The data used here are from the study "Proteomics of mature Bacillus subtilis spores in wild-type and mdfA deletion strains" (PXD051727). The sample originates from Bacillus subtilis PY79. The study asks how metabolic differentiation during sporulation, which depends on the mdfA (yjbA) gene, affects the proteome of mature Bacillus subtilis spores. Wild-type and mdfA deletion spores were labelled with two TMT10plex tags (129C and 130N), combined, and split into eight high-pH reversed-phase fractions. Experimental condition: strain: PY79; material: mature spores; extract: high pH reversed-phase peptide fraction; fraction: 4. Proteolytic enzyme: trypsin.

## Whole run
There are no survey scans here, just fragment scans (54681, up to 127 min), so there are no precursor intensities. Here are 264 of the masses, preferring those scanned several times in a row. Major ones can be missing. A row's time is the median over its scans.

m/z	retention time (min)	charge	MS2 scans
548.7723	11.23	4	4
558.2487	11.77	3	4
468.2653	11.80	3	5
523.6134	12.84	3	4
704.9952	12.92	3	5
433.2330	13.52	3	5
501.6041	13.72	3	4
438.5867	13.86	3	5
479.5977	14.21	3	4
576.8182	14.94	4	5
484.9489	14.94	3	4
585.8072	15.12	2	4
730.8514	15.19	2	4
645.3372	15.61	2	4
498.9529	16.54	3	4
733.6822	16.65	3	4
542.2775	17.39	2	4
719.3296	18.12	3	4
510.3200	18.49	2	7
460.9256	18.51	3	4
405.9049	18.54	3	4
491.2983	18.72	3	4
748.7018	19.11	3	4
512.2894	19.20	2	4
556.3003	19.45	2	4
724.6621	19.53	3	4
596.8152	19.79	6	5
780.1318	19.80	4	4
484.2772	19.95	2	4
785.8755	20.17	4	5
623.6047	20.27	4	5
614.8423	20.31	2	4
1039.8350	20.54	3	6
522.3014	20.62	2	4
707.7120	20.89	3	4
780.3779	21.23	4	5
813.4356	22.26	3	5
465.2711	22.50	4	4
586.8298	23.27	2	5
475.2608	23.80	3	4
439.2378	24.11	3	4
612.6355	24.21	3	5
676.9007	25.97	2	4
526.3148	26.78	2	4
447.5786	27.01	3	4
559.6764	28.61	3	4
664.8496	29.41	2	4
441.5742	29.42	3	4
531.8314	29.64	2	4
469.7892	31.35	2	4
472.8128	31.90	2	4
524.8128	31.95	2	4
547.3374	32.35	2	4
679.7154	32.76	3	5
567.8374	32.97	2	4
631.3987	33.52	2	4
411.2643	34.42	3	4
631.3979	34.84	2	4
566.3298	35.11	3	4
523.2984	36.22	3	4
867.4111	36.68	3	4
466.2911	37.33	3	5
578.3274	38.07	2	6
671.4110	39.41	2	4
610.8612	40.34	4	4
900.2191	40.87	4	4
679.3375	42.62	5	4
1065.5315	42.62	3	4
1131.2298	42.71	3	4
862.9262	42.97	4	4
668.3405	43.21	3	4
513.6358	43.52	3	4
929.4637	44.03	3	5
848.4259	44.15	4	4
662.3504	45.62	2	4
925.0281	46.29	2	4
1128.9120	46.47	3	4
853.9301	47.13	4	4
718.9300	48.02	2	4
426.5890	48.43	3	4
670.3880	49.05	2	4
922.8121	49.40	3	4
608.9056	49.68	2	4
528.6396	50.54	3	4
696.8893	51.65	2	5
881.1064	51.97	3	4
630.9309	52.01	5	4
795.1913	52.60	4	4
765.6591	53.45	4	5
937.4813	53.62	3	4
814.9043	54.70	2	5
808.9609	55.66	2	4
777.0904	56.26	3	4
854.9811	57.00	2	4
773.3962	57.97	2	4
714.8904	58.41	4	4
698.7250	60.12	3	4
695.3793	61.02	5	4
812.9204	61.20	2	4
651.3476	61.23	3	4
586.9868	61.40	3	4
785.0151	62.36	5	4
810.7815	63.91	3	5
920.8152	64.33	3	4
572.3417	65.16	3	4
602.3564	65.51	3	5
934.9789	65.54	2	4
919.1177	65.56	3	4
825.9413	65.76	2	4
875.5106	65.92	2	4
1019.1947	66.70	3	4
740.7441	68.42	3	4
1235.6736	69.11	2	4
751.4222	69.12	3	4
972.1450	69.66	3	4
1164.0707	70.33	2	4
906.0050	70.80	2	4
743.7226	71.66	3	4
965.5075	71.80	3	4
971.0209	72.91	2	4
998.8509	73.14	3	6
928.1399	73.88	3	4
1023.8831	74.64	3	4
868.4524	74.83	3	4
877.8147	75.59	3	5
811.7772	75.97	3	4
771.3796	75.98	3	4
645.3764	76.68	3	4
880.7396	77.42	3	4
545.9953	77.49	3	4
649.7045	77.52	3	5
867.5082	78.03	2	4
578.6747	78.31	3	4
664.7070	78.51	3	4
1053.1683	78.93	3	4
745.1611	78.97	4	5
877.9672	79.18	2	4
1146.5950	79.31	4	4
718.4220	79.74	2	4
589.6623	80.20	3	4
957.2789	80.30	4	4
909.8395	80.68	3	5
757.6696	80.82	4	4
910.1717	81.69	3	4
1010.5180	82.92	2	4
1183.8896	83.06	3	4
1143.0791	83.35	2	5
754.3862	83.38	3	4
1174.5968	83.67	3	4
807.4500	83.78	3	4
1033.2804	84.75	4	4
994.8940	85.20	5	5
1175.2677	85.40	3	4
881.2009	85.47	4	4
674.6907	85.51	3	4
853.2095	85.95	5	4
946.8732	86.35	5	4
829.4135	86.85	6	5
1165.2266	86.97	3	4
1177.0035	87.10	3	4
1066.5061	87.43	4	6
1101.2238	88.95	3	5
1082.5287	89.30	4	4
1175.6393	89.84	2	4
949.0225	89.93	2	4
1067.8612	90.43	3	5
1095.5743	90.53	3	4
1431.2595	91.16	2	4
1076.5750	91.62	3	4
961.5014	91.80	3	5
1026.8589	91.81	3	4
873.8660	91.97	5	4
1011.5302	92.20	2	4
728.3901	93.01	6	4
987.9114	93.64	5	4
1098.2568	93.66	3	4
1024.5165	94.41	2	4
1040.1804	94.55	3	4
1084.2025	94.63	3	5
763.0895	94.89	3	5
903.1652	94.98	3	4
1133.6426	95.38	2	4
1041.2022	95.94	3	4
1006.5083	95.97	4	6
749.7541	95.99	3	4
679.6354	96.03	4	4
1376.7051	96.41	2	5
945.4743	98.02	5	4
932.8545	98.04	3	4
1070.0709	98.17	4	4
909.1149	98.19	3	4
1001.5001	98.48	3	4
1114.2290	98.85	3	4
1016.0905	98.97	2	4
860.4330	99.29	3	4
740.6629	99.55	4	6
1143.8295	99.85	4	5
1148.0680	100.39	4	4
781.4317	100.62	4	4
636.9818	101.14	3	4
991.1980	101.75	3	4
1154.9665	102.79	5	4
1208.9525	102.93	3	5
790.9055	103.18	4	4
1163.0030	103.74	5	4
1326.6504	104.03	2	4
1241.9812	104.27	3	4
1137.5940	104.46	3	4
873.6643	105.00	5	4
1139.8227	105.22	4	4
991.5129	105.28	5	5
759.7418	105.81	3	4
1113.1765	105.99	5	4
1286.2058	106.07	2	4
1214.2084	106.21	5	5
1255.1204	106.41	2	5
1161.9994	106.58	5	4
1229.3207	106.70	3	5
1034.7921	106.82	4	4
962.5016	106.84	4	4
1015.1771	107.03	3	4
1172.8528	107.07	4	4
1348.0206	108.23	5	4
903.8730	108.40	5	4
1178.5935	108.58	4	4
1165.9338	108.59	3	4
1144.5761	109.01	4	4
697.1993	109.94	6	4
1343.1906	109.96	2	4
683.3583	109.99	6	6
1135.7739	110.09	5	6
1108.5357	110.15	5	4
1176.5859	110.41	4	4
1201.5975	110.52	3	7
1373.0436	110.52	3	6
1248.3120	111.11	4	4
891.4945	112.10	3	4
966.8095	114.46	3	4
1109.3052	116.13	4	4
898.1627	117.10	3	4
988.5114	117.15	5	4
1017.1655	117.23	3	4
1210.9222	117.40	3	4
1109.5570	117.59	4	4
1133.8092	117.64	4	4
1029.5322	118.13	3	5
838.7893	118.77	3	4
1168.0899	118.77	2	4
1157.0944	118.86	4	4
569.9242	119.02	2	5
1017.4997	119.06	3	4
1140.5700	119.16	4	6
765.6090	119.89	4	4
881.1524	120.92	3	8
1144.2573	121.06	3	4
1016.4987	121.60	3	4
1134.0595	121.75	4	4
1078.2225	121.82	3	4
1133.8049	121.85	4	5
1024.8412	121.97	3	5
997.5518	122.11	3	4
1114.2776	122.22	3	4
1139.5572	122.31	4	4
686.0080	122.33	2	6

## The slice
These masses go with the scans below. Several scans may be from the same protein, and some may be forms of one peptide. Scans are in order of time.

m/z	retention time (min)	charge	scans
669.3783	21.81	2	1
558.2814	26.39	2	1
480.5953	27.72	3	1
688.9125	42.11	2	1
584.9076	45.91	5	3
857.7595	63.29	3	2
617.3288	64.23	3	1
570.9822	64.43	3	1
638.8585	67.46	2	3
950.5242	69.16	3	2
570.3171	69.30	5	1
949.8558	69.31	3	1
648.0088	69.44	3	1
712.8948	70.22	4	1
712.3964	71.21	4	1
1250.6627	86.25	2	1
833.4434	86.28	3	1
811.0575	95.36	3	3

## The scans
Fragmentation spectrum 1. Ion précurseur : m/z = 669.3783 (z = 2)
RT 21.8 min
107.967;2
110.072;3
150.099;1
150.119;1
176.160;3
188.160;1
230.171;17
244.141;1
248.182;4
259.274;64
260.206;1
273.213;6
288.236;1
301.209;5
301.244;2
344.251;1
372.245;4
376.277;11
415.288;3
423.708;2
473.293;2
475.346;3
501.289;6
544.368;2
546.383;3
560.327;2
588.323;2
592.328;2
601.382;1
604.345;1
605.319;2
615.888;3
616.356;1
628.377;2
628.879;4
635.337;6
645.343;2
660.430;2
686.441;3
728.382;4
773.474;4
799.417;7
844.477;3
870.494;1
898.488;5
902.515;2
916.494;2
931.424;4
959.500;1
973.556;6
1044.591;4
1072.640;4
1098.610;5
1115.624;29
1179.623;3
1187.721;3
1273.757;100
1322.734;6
Candidates:
1. (+229.16)-AAESGM(+15.99)AVK(+229.16) [90%]
Fragment annotation: 230.17 = whole tag, 273.21 = a1, 301.21 = b1, 344.25 = a2, 372.25 = b2, 376.28 = y1, 473.29 = a3, 475.35 = y2, 501.29 = b3, 546.38 = y3, 560.33 = a4, 588.32 = b4, 645.34 = b5, 686.44 = y5-64, 728.38 = b6-64, 773.47 = y6-64, 799.42 = b7-64, 898.49 = b8-64, 902.52 = y7-64, 973.56 = y8-64

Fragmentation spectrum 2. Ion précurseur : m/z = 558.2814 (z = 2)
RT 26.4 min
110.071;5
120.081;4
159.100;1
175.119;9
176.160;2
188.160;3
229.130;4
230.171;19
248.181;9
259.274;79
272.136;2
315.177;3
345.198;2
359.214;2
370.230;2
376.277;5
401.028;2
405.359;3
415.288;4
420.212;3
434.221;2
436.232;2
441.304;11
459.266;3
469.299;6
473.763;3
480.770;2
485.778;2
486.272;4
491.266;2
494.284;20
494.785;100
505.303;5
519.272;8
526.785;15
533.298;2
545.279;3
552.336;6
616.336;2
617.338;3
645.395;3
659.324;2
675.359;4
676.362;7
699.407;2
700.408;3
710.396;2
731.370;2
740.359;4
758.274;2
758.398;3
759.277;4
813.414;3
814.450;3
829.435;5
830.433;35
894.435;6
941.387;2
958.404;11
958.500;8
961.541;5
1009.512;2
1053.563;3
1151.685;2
Candidates:
1. (+229.16)-M(+15.99)GVM(+15.99)FNR [90%]
Fragment annotation: 120.08 = imm F, 175.12 = y1, 230.17 = whole tag, 272.14 = y2-17, 370.23 = b2-64, 434.22 = b2, 436.23 = y3, 469.30 = b3-64, 505.30 = a3, 533.30 = b3, 616.34 = b4-64, 675.36 = y6-64

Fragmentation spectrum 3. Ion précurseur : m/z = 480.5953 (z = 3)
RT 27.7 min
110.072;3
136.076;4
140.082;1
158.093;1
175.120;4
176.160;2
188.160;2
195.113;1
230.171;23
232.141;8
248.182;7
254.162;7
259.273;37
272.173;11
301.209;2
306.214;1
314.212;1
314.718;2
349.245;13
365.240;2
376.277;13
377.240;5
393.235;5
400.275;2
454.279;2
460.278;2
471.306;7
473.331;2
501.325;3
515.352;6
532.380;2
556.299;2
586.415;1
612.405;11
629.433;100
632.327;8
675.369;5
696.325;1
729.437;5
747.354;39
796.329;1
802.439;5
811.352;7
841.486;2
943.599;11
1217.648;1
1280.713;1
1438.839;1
Candidates:
1. (+229.16)-FM(+15.99)GDDPRK(+229.16) [99%]
Fragment annotation: 230.17 = whole tag, 254.16 = internal-PR, 349.25 = a1, 376.28 = y1, 377.24 = b1, 460.28 = b2-64, 515.35 = y2-17, 532.38 = y2, 612.41 = y3-17, 629.43 = y3, 632.33 = b4-64, 696.33 = b4, 747.35 = b5-64, 811.35 = b5

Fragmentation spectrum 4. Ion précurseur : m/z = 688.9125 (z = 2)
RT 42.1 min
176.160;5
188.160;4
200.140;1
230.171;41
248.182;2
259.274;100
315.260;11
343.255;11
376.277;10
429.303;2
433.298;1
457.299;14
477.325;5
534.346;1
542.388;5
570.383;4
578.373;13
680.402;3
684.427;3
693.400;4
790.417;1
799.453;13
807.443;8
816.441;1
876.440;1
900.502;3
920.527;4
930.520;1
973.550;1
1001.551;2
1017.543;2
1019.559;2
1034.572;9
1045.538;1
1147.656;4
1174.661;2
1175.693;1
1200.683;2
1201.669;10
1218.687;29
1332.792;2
Candidates:
1. (+229.16)-ININDTTK(+229.16) [99%]
Fragment annotation: 230.17 = whole tag, 315.26 = a1, 343.26 = b1, 376.28 = y1, 429.30 = a2, 457.30 = b2, 477.33 = y2, 542.39 = a3, 570.38 = b3, 578.37 = y3, 680.40 = precursor-17^2, 684.43 = b4, 693.40 = y4, 790.42 = y5-17, 799.45 = b5, 807.44 = y5, 900.50 = b6, 920.53 = y6, 973.55 = a7, 1001.55 = b7, 1017.54 = y7-17, 1034.57 = y7

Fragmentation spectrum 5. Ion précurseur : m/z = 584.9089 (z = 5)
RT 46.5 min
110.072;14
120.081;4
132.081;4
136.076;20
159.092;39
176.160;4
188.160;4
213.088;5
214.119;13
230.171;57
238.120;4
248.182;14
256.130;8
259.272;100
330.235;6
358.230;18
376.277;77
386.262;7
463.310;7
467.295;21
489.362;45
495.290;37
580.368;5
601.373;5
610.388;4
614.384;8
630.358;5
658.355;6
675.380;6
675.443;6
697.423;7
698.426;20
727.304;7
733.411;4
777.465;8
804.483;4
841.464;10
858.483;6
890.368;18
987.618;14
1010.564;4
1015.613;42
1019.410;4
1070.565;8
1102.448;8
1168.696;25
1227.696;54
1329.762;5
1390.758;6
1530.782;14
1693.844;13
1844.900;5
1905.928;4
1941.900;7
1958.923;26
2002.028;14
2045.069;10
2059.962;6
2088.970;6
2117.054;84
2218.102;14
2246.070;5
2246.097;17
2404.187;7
Candidates:
1. (+229.16)-GAHYK(+229.16)PDYPERNDDEWLK(+229.16) [99%]
Fragment annotation: 110.07 = imm H, 136.08 = imm Y, 159.09 = imm W, 213.09 = internal-PD, 230.17 = whole tag, 330.24 = a2, 358.23 = b2, 376.28 = y1, 467.30 = a3, 489.36 = y2, 495.29 = b3, 630.36 = a4, 658.36 = b4, 675.44 = y3, 727.30 = internal-PERNDD, 733.41 = internal-YK(+229.16)PD, 804.48 = y4, 987.62 = a5, 1015.61 = b5, 1227.70 = b7, 1390.76 = b8, 1530.78 = y10, 1693.84 = y11, 1905.93 = y13, 2002.03 = b13, 2117.05 = b14, 2218.10 = a15, 2246.10 = b15

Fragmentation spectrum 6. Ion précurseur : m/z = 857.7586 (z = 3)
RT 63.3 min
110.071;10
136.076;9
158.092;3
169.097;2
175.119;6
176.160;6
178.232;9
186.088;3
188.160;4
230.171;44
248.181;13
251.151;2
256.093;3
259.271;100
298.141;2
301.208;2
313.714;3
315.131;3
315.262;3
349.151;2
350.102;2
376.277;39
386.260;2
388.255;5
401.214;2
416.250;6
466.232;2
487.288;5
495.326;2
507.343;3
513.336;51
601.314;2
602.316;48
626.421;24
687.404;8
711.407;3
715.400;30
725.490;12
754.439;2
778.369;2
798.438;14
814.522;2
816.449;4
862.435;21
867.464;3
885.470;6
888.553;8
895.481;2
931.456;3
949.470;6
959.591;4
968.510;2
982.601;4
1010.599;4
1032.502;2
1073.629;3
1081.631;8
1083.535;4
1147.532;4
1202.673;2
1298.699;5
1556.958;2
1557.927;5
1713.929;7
Candidates:
1. (+229.16)-WADIM(+15.99)SM(+15.99)DGTENAYVLHK(+229.16) [99%]
Fragment annotation: 110.07 = imm H, 136.08 = imm Y, 158.09 = internal-NA-28, 186.09 = internal-NA, 230.17 = whole tag, 251.15 = internal-LH, 313.71 = y3^2, 315.13 = internal-ENA, 349.15 = internal-NAY, 350.10 = internal-SM(+15.99)D, 376.28 = y1, 388.26 = a1, 416.25 = b1, 487.29 = b2, 495.33 = y2-18, 513.34 = y2, 602.32 = b3, 626.42 = y3, 687.40 = a4, 715.40 = b4, 725.49 = y4, 798.44 = b5-64, 862.44 = b5, 885.47 = b6-64, 888.55 = y5, 931.46 = b6-18, 949.47 = b6, 959.59 = y6, 1032.50 = b7-64, 1073.63 = y7, 1147.53 = b8-64, 1202.67 = y8

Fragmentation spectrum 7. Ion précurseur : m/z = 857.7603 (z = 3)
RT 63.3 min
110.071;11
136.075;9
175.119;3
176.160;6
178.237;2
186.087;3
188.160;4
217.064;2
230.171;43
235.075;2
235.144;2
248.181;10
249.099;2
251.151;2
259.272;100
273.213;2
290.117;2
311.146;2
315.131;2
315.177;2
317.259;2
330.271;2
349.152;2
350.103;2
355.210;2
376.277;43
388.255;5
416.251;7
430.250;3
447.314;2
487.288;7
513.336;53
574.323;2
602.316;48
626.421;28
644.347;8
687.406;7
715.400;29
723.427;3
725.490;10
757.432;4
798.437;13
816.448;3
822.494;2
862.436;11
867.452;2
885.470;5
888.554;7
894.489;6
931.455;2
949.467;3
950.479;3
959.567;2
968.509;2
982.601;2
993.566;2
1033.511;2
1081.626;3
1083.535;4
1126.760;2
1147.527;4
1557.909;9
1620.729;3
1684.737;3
The same precursor as scan 6 and at about the same time. The peaks in common include that scan's b4, b5, b6, y1, y2, y3, y4 and y5.
Candidates:
1. (+229.16)-WADIM(+15.99)SM(+15.99)DGTENAYVLHK(+229.16) [99%]
Fragment annotation: 110.07 = imm H, 136.08 = imm Y, 186.09 = internal-NA, 217.06 = internal-M(+15.99)S-18, 230.17 = whole tag, 235.08 = internal-M(+15.99)S, 251.15 = internal-LH, 315.13 = internal-ENA, 349.15 = internal-NAY, 350.10 = internal-SM(+15.99)D, 376.28 = y1, 388.26 = a1, 416.25 = b1, 487.29 = b2, 513.34 = y2, 574.32 = a3, 602.32 = b3, 626.42 = y3, 687.41 = a4, 715.40 = b4, 725.49 = y4, 798.44 = b5-64, 862.44 = b5, 885.47 = b6-64, 888.55 = y5, 931.46 = b6-18, 949.47 = b6, 1147.53 = b8-64

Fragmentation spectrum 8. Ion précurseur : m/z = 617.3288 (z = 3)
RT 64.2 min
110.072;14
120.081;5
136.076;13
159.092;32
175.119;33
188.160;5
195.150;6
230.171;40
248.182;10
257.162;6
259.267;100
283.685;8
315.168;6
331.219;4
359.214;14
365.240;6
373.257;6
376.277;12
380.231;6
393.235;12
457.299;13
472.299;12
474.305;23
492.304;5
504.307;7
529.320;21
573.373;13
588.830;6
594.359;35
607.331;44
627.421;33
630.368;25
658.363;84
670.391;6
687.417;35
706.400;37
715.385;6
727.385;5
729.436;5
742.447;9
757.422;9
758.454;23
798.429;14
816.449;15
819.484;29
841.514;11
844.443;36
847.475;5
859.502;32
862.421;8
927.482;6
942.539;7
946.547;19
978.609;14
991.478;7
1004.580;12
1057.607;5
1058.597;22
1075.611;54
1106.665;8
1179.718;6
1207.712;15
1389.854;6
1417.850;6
Candidates:
1. (+229.16)-ELGEWM(+15.99)TANVTVVR [99%]
Fragment annotation: 159.09 = imm W, 175.12 = y1, 230.17 = whole tag, 257.16 = y2-17, 315.17 = internal-NVT, 331.22 = a1, 359.21 = b1, 373.26 = y3, 472.30 = b2, 474.31 = y4, 529.32 = b3, 573.37 = y5, 630.37 = a4, 658.36 = b4, 670.39 = y6-17, 687.42 = y6, 758.45 = y7, 816.45 = a5, 844.44 = b5, 859.50 = y8, 927.48 = b6-64, 942.54 = y9-64, 991.48 = b6

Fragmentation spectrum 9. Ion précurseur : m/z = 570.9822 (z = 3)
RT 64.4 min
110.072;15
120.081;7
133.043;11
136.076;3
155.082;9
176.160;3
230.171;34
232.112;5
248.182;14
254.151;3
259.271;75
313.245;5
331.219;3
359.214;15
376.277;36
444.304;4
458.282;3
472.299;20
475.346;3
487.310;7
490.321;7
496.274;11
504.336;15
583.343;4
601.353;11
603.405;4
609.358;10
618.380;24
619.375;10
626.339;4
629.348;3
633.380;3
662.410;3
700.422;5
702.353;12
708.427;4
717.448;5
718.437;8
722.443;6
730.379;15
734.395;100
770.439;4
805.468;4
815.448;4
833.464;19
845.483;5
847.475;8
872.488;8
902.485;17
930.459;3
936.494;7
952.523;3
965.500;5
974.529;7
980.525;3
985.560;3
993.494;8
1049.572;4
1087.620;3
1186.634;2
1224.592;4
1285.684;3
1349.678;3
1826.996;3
Candidates:
1. (+229.16)-EIFDVC(+57.02)VNQK(+229.16) at M+1 [99%]
Fragment annotation: 120.08 = imm F, 133.04 = imm C(cam), 230.17 = whole tag, 331.22 = a1, 359.21 = b1, 376.28 = y1, 444.30 = a2, 472.30 = b2, 487.31 = y2-17, 504.34 = y2, 601.35 = b3-18, 618.38 = y3, 700.42 = y4-17, 717.45 = y4, 734.40 = b4, 805.47 = a5, 815.45 = b5-18, 833.46 = b5, 965.50 = a6, 993.49 = b6

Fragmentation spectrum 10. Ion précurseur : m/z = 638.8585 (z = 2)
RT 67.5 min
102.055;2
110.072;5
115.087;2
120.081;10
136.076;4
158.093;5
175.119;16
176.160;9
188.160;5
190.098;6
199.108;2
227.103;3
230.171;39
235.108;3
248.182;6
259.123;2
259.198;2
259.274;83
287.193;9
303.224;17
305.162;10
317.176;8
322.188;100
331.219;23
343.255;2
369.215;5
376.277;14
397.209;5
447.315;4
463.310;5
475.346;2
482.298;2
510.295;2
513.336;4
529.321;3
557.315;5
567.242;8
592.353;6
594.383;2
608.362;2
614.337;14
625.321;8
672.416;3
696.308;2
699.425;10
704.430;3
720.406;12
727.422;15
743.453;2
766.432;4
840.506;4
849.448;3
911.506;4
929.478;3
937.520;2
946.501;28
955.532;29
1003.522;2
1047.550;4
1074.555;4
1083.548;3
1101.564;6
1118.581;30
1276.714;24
Candidates:
1. (+229.16)-TPEGLLDFR [99%]
Fragment annotation: 102.06 = imm E, 120.08 = imm F, 158.09 = y1-17, 175.12 = y1, 199.11 = internal-PE-28, 227.10 = internal-PE, 230.17 = whole tag, 303.22 = a1, 305.16 = y2-17, 322.19 = y2, 331.22 = b1, 397.21 = internal-PEGL, 510.30 = internal-PEGLL, 529.32 = a3, 557.32 = b3, 614.34 = b4, 625.32 = internal-PEGLLD, 699.43 = a5, 720.41 = y6, 727.42 = b5, 840.51 = b6, 849.45 = y7, 929.48 = y8-17, 937.52 = b7-18, 946.50 = y8, 955.53 = b7, 1276.71 = precursor

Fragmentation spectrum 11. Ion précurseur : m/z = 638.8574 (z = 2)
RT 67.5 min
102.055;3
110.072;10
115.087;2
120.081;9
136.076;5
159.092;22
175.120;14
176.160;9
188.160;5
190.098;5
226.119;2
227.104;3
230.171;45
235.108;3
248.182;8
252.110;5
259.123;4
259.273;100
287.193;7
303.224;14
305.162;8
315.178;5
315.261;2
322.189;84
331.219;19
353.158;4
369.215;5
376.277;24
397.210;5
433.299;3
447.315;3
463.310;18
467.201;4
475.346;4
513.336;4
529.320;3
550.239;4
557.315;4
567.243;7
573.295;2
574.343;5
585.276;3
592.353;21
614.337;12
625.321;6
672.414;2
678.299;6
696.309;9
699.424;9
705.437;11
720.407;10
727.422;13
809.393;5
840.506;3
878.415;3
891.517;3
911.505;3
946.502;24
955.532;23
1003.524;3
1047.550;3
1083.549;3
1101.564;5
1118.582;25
Same precursor as scan 10 and at about the same time. The peaks in common include scan 10's b4, b5, b6, b7, y1, y2, y6 and y8.
Candidates:
1. (+229.16)-TPEGLLDFR [99%]
Fragment annotation: 102.06 = imm E, 120.08 = imm F, 175.12 = y1, 230.17 = whole tag, 303.22 = a1, 305.16 = y2-17, 322.19 = y2, 331.22 = b1, 397.21 = internal-PEGL, 529.32 = a3, 557.32 = b3, 614.34 = b4, 625.32 = internal-PEGLLD, 699.42 = a5, 720.41 = y6, 727.42 = b5, 840.51 = b6, 946.50 = y8, 955.53 = b7

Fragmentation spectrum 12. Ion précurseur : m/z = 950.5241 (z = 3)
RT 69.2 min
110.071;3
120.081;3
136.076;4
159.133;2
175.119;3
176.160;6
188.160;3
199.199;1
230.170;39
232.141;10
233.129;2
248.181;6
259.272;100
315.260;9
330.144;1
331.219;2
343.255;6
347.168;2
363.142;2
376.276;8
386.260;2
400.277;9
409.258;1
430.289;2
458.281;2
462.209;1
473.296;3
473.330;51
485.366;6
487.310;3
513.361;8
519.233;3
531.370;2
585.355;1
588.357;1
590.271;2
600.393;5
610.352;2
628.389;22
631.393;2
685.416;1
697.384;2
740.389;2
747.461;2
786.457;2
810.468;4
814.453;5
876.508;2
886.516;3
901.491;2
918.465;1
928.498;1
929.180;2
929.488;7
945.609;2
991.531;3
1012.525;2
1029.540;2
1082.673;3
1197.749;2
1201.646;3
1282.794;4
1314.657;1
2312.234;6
Candidates:
1. (+229.16)-LGIN(+0.98)GENM(+15.99)VYLDLSHK(+229.16)DPK(+229.16) at M+2 [90%]
Fragment annotation: 110.07 = imm H, 136.08 = imm Y, 230.17 = whole tag, 315.26 = a1, 343.26 = b1, 376.28 = y1, 400.28 = b2, 473.33 = y2, 485.37 = a3, 513.36 = b3, 585.36 = y6^2, 588.36 = y3, 600.39 = a4, 610.35 = internal-HK(+229.16)D, 628.39 = b4, 685.42 = b5, 697.38 = internal-SHK(+229.16)D, 786.46 = a6, 814.45 = b6, 928.50 = b7, 945.61 = y4, 1082.67 = y5, 1282.79 = y7

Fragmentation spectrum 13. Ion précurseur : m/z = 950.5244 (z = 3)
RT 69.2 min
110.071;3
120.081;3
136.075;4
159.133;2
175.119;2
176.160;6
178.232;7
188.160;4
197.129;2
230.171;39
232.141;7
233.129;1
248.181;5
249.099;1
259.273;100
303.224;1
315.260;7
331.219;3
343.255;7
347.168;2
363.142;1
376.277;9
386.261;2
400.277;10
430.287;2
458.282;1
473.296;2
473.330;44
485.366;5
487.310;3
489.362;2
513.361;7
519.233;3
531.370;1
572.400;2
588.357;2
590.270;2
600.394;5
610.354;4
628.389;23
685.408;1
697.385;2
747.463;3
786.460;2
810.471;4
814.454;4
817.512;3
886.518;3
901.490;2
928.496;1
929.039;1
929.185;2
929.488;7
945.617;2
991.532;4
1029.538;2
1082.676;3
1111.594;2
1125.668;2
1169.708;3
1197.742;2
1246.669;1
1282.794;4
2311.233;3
Candidates:
1. (+229.16)-LGIN(+0.98)GENM(+15.99)VYLDLSHK(+229.16)DPK(+229.16) at M+2 [90%]
Fragment annotation: 110.07 = imm H, 136.08 = imm Y, 230.17 = whole tag, 315.26 = a1, 343.26 = b1, 376.28 = y1, 400.28 = b2, 473.33 = y2, 485.37 = a3, 513.36 = b3, 588.36 = y3, 600.39 = a4, 610.35 = internal-HK(+229.16)D, 628.39 = b4, 685.41 = b5, 697.39 = internal-SHK(+229.16)D, 786.46 = a6, 814.45 = b6, 928.50 = b7, 945.62 = y4, 1082.68 = y5, 1169.71 = y6, 1282.79 = y7, 2311.23 = b17-64

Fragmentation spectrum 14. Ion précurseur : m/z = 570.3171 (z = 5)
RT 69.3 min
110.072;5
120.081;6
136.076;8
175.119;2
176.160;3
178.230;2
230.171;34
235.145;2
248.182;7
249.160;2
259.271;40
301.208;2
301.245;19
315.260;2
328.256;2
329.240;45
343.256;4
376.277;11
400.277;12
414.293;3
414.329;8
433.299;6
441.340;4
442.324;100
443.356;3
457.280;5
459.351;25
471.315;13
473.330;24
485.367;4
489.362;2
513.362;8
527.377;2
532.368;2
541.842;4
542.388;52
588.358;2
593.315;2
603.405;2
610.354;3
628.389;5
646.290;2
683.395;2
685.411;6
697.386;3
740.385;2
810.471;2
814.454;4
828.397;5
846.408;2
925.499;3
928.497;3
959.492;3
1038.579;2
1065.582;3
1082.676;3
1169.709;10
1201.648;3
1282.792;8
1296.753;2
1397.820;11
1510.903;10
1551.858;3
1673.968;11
Candidates:
1. (+229.16)-LGIN(+0.98)GENM(+15.99)VYLDLSHK(+229.16)DPK(+229.16) [99%]
Fragment annotation: 110.07 = imm H, 136.08 = imm Y, 230.17 = whole tag, 315.26 = a1, 343.26 = b1, 376.28 = y1, 400.28 = b2, 473.33 = y2, 485.37 = a3, 513.36 = b3, 541.84 = y5^2, 588.36 = y3, 610.35 = internal-HK(+229.16)D, 628.39 = b4, 685.41 = b5, 697.39 = internal-SHK(+229.16)D, 814.45 = b6, 928.50 = b7, 1082.68 = y5, 1169.71 = y6, 1282.79 = y7, 1397.82 = y8, 1510.90 = y9, 1673.97 = y10

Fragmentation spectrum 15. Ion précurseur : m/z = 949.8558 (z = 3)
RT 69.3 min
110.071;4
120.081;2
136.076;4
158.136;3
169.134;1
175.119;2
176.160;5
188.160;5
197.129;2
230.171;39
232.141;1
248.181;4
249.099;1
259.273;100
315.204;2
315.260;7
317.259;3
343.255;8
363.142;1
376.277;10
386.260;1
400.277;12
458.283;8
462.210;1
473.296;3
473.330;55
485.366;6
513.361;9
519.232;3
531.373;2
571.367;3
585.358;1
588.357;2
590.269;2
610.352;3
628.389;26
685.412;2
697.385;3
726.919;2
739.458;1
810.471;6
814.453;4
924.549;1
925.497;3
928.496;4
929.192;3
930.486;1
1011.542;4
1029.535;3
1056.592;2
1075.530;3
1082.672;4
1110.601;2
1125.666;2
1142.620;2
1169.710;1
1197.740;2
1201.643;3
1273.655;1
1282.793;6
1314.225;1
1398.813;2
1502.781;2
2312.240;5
The same neutral mass as scan 14, in a different charge state and at about the same time. Shared peaks include that scan's b6, b7, y1, y2, y3, y5, y6 and y7.
Candidates:
1. (+229.16)-LGIN(+0.98)GENM(+15.99)VYLDLSHK(+229.16)DPK(+229.16) [99%]
Fragment annotation: 110.07 = imm H, 136.08 = imm Y, 230.17 = whole tag, 315.26 = a1, 343.26 = b1, 376.28 = y1, 400.28 = b2, 473.30 = internal-K(+229.16)D, 473.33 = y2, 485.37 = a3, 513.36 = b3, 585.36 = y6^2, 588.36 = y3, 610.35 = internal-HK(+229.16)D, 628.39 = b4, 685.41 = b5, 697.39 = internal-SHK(+229.16)D, 814.45 = b6, 928.50 = b7, 1075.53 = b8, 1082.67 = y5, 1110.60 = y15^2, 1169.71 = y6, 1282.79 = y7

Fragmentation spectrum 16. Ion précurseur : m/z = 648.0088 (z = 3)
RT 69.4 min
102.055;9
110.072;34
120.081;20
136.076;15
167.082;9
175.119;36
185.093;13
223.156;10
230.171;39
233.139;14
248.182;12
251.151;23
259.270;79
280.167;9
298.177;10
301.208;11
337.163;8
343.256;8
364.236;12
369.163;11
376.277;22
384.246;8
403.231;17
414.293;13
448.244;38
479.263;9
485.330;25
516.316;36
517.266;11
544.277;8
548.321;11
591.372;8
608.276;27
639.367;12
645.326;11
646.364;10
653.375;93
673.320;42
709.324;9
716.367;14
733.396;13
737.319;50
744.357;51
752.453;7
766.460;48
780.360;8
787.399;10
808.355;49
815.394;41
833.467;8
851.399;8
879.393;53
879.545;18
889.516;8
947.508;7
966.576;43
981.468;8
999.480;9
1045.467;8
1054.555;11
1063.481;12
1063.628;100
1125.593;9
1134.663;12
Candidates:
1. (+229.16)-AM(+15.99)C(+57.02)EAAPSIIHLLDR [99%]
Fragment annotation: 102.06 = imm E, 110.07 = imm H, 167.08 = internal-PS-18, 175.12 = y1, 185.09 = internal-PS, 223.16 = internal-IH-28, 230.17 = whole tag, 251.15 = internal-IH, 280.17 = internal-PSI-18, 298.18 = internal-PSI, 301.21 = b1, 364.24 = internal-IIH, 384.25 = b2-64, 403.23 = y3, 448.24 = b2, 479.26 = internal-HLLD, 516.32 = y4, 544.28 = b3-64, 548.32 = internal-PSIIH, 608.28 = b3, 653.38 = y5, 673.32 = b4-64, 709.32 = a4, 737.32 = b4, 744.36 = b5-64, 766.46 = y6, 780.36 = a5, 808.36 = b5, 815.39 = b6-64, 851.40 = a6, 879.39 = b6, 879.55 = y7, 966.58 = y8, 999.48 = b8-64, 1045.47 = b8-18, 1063.48 = b8, 1063.63 = y9, 1134.66 = y10

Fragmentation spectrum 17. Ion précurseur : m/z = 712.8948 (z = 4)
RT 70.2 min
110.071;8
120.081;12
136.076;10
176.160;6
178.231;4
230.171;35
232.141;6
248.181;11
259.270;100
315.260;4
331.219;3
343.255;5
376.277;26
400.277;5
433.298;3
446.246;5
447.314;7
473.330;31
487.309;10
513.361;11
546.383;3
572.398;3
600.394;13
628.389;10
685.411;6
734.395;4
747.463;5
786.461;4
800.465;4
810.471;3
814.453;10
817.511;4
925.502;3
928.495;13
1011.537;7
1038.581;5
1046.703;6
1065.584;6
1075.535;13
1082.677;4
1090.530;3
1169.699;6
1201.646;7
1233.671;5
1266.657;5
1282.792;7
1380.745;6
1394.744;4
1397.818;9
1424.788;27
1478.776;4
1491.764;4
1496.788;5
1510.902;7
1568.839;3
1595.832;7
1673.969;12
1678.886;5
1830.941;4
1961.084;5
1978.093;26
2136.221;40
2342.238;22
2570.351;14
Candidates:
1. (+229.16)-LGIN(+0.98)GENM(+15.99)VYLDLSHK(+229.16)DPK(+229.16) at M+1 [90%]
Fragment annotation: 110.07 = imm H, 136.08 = imm Y, 230.17 = whole tag, 315.26 = a1, 343.26 = b1, 376.28 = y1, 400.28 = b2, 473.33 = y2, 513.36 = b3, 600.39 = a4, 628.39 = b4, 685.41 = b5, 786.46 = a6, 814.45 = b6, 928.50 = b7, 1011.54 = b8-64, 1075.54 = b8, 1082.68 = y5, 1169.70 = y6, 1282.79 = y7, 1397.82 = y8, 1510.90 = y9, 1673.97 = y10

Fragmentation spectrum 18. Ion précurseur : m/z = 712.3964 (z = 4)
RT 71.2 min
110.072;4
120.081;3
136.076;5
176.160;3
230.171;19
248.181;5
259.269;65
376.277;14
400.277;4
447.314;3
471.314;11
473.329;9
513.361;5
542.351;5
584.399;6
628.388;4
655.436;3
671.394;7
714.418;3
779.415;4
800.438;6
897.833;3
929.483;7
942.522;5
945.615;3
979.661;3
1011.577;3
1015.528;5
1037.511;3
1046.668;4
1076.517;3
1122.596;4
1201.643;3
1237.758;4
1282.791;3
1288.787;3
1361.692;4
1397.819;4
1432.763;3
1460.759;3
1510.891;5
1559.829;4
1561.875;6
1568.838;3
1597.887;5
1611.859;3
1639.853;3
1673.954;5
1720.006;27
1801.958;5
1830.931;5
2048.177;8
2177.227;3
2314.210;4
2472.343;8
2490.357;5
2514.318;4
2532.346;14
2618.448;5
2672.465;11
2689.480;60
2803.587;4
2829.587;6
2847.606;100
Relative to scan 15, the neutral mass is about 0.99 Da lighter. Shared peaks include that scan's b2, b3, y1, y2 and y7.
Candidates:
1. (+229.16)-LGINGENM(+15.99)VYLDLSHK(+229.16)DPK(+229.16) [90%]
Fragment annotation: 110.07 = imm H, 136.08 = imm Y, 230.17 = whole tag, 376.28 = y1, 400.28 = b2, 473.33 = y2, 513.36 = b3, 945.62 = y4, 1282.79 = y7, 1397.82 = y8, 1510.89 = y9, 1673.95 = y10

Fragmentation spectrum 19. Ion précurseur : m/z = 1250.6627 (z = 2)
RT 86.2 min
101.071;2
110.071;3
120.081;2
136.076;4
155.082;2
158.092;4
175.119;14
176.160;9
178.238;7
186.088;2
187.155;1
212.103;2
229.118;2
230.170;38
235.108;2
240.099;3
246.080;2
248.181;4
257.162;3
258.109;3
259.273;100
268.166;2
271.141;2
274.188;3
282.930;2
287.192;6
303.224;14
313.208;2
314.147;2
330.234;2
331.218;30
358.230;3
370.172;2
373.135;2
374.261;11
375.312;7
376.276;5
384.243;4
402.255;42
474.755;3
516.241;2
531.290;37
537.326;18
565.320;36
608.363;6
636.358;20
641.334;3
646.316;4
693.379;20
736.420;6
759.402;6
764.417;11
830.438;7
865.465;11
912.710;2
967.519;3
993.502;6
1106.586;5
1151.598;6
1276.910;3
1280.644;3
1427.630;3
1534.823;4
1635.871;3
Candidates:
1. (+229.16)-TAYAGATTGQQLLYALDEQVR at M+2 [90%]
Fragment annotation: 101.07 = imm Q, 136.08 = imm Y, 158.09 = y1-17, 175.12 = y1, 186.09 = internal-GQ, 229.12 = internal-LD, 230.17 = whole tag, 235.11 = internal-AY, 240.10 = internal-EQ-18, 257.16 = y2-17, 258.11 = internal-EQ, 274.19 = y2, 303.22 = a1, 314.15 = internal-GQQ, 331.22 = b1, 373.14 = internal-DEQ, 374.26 = a2, 384.24 = b2-18, 402.26 = b2, 531.29 = y4, 537.33 = a3, 565.32 = b3, 608.36 = a4, 636.36 = b4, 646.32 = y5, 693.38 = b5, 736.42 = a6, 759.40 = y6, 764.42 = b6, 830.44 = y7, 865.47 = b7, 993.50 = y8, 1106.59 = y9, 1151.60 = b10

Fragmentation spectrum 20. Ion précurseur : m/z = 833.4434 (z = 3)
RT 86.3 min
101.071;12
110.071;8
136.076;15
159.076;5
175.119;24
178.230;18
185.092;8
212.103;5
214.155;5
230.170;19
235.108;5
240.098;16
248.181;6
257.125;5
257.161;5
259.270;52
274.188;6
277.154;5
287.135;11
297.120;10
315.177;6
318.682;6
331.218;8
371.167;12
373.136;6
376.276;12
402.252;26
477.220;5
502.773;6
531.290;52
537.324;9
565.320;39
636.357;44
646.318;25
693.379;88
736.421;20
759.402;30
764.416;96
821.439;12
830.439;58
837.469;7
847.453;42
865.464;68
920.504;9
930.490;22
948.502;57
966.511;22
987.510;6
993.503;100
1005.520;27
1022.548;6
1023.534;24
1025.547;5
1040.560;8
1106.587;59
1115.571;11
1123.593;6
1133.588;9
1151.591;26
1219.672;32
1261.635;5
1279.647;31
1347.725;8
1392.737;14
Candidates:
1. (+229.16)-TAYAGATTGQQLLYALDEQVR [99%]
Fragment annotation: 101.07 = imm Q, 136.08 = imm Y, 159.08 = internal-TG, 175.12 = y1, 230.17 = whole tag, 235.11 = internal-AY, 257.13 = internal-QQ, 257.16 = y2-17, 274.19 = y2, 277.15 = internal-LY, 287.14 = internal-TGQ, 331.22 = b1, 373.14 = internal-DEQ, 402.25 = b2, 531.29 = y4, 537.32 = a3, 565.32 = b3, 636.36 = b4, 646.32 = y5, 693.38 = b5, 736.42 = a6, 759.40 = y6, 764.42 = b6, 830.44 = y7, 837.47 = a7, 847.45 = b7-18, 865.46 = b7, 948.50 = b8-18, 966.51 = b8, 993.50 = y8, 1005.52 = b9-18, 1023.53 = b9, 1106.59 = y9, 1123.59 = a10, 1133.59 = b10-18, 1151.59 = b10, 1219.67 = y10, 1261.64 = b11-18, 1279.65 = b11, 1347.73 = y11, 1392.74 = b12

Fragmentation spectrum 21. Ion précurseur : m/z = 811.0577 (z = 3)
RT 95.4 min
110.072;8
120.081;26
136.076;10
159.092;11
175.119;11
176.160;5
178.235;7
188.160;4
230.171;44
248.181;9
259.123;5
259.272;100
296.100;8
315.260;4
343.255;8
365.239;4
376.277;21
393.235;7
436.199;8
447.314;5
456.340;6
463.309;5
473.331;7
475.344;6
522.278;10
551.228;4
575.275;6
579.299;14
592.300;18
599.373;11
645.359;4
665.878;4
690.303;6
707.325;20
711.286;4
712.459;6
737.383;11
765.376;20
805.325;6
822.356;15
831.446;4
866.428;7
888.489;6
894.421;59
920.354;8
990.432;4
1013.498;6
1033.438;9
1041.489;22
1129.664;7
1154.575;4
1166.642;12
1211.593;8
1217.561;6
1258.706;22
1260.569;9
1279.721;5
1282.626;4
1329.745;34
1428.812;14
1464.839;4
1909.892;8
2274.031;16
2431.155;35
Candidates:
1. (+229.16)-YEGWEFLGAVLDDDRTC(+57.02)R [99%]
Fragment annotation: 120.08 = imm F, 136.08 = imm Y, 159.09 = imm W, 175.12 = y1, 230.17 = whole tag, 365.24 = a1, 393.24 = b1, 436.20 = y3, 522.28 = b2, 575.28 = y9^2, 579.30 = b3, 592.30 = y4, 690.30 = y5-17, 707.33 = y5, 737.38 = a4, 765.38 = b4, 805.33 = y6-17, 822.36 = y6, 866.43 = a5, 894.42 = b5, 920.35 = y7-17, 1013.50 = a6, 1033.44 = y8-17, 1041.49 = b6, 1154.58 = b7, 1211.59 = b8, 1260.57 = y11-17, 1282.63 = b9, 1909.89 = y16, 2431.16 = precursor

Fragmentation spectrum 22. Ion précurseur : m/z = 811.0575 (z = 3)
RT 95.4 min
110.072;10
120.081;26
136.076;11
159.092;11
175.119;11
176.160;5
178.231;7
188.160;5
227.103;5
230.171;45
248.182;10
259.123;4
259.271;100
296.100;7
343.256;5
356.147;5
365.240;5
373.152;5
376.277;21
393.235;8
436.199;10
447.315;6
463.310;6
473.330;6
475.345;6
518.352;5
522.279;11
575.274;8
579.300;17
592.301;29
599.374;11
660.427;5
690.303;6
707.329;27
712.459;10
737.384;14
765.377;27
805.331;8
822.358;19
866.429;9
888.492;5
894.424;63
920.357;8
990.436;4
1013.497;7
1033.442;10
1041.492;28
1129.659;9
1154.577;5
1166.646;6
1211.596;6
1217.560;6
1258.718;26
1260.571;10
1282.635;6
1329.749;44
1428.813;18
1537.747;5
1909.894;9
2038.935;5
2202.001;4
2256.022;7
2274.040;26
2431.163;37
The same precursor as scan 21 and at about the same time. Shared peaks include scan 21's b9, y1, y3, y4, y5, y6, y9^2 and y16.
Candidates:
1. (+229.16)-YEGWEFLGAVLDDDRTC(+57.02)R [99%]
Fragment annotation: 120.08 = imm F, 136.08 = imm Y, 159.09 = imm W, 175.12 = y1, 230.17 = whole tag, 365.24 = a1, 373.15 = internal-EGW, 393.24 = b1, 436.20 = y3, 522.28 = b2, 575.27 = y9^2, 579.30 = b3, 592.30 = y4, 690.30 = y5-17, 707.33 = y5, 737.38 = a4, 765.38 = b4, 805.33 = y6-17, 822.36 = y6, 866.43 = a5, 894.42 = b5, 920.36 = y7-17, 1013.50 = a6, 1033.44 = y8-17, 1041.49 = b6, 1154.58 = b7, 1211.60 = b8, 1260.57 = y11-17, 1282.64 = b9, 1537.75 = y13, 1909.89 = y16, 2038.94 = y17, 2431.16 = precursor

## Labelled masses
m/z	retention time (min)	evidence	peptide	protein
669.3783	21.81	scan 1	(+229.16)-AAESGM(+15.99)AVK(+229.16)	sdhA
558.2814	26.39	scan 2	(+229.16)-M(+15.99)GVM(+15.99)FNR	sdhA
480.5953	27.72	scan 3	(+229.16)-FM(+15.99)GDDPRK(+229.16)	sdhA
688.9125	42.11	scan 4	(+229.16)-ININDTTK(+229.16)	sdhA
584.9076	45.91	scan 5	(+229.16)-GAHYK(+229.16)PDYPERNDDEWLK(+229.16)	sdhA
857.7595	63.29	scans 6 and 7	(+229.16)-WADIM(+15.99)SM(+15.99)DGTENAYVLHK(+229.16)	sdhA
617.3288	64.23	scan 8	(+229.16)-ELGEWM(+15.99)TANVTVVR	sdhA
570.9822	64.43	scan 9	(+229.16)-EIFDVC(+57.02)VNQK(+229.16) at M+1	sdhA
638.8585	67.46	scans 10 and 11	(+229.16)-TPEGLLDFR	sdhA
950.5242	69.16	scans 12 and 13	(+229.16)-LGIN(+0.98)GENM(+15.99)VYLDLSHK(+229.16)DPK(+229.16) at M+2	sdhA
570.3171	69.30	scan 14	(+229.16)-LGIN(+0.98)GENM(+15.99)VYLDLSHK(+229.16)DPK(+229.16)	sdhA
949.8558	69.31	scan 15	(+229.16)-LGIN(+0.98)GENM(+15.99)VYLDLSHK(+229.16)DPK(+229.16)	sdhA
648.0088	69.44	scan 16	(+229.16)-AM(+15.99)C(+57.02)EAAPSIIHLLDR	sdhA
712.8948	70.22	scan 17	(+229.16)-LGIN(+0.98)GENM(+15.99)VYLDLSHK(+229.16)DPK(+229.16) at M+1	sdhA
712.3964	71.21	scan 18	(+229.16)-LGINGENM(+15.99)VYLDLSHK(+229.16)DPK(+229.16)	sdhA
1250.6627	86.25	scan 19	(+229.16)-TAYAGATTGQQLLYALDEQVR at M+2	sdhA
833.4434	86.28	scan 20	(+229.16)-TAYAGATTGQQLLYALDEQVR	sdhA
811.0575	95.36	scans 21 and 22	(+229.16)-YEGWEFLGAVLDDDRTC(+57.02)R	sdhA

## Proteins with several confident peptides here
- Scans 1, 2, 3, 4, 5, 6, 7, 8, 9, 10, 11, 12, 13, 14, 15, 16, 17, 18, 19, 20, 21 and 22: 13 peptides of Succinate dehydrogenase flavoprotein subunit (sdhA, P08065). These scans cover residues 22-30, 84-114, 124-144, 155-172, 291-319, 335-342, 436-467, 489-496 and 530-547 of its 586 residues.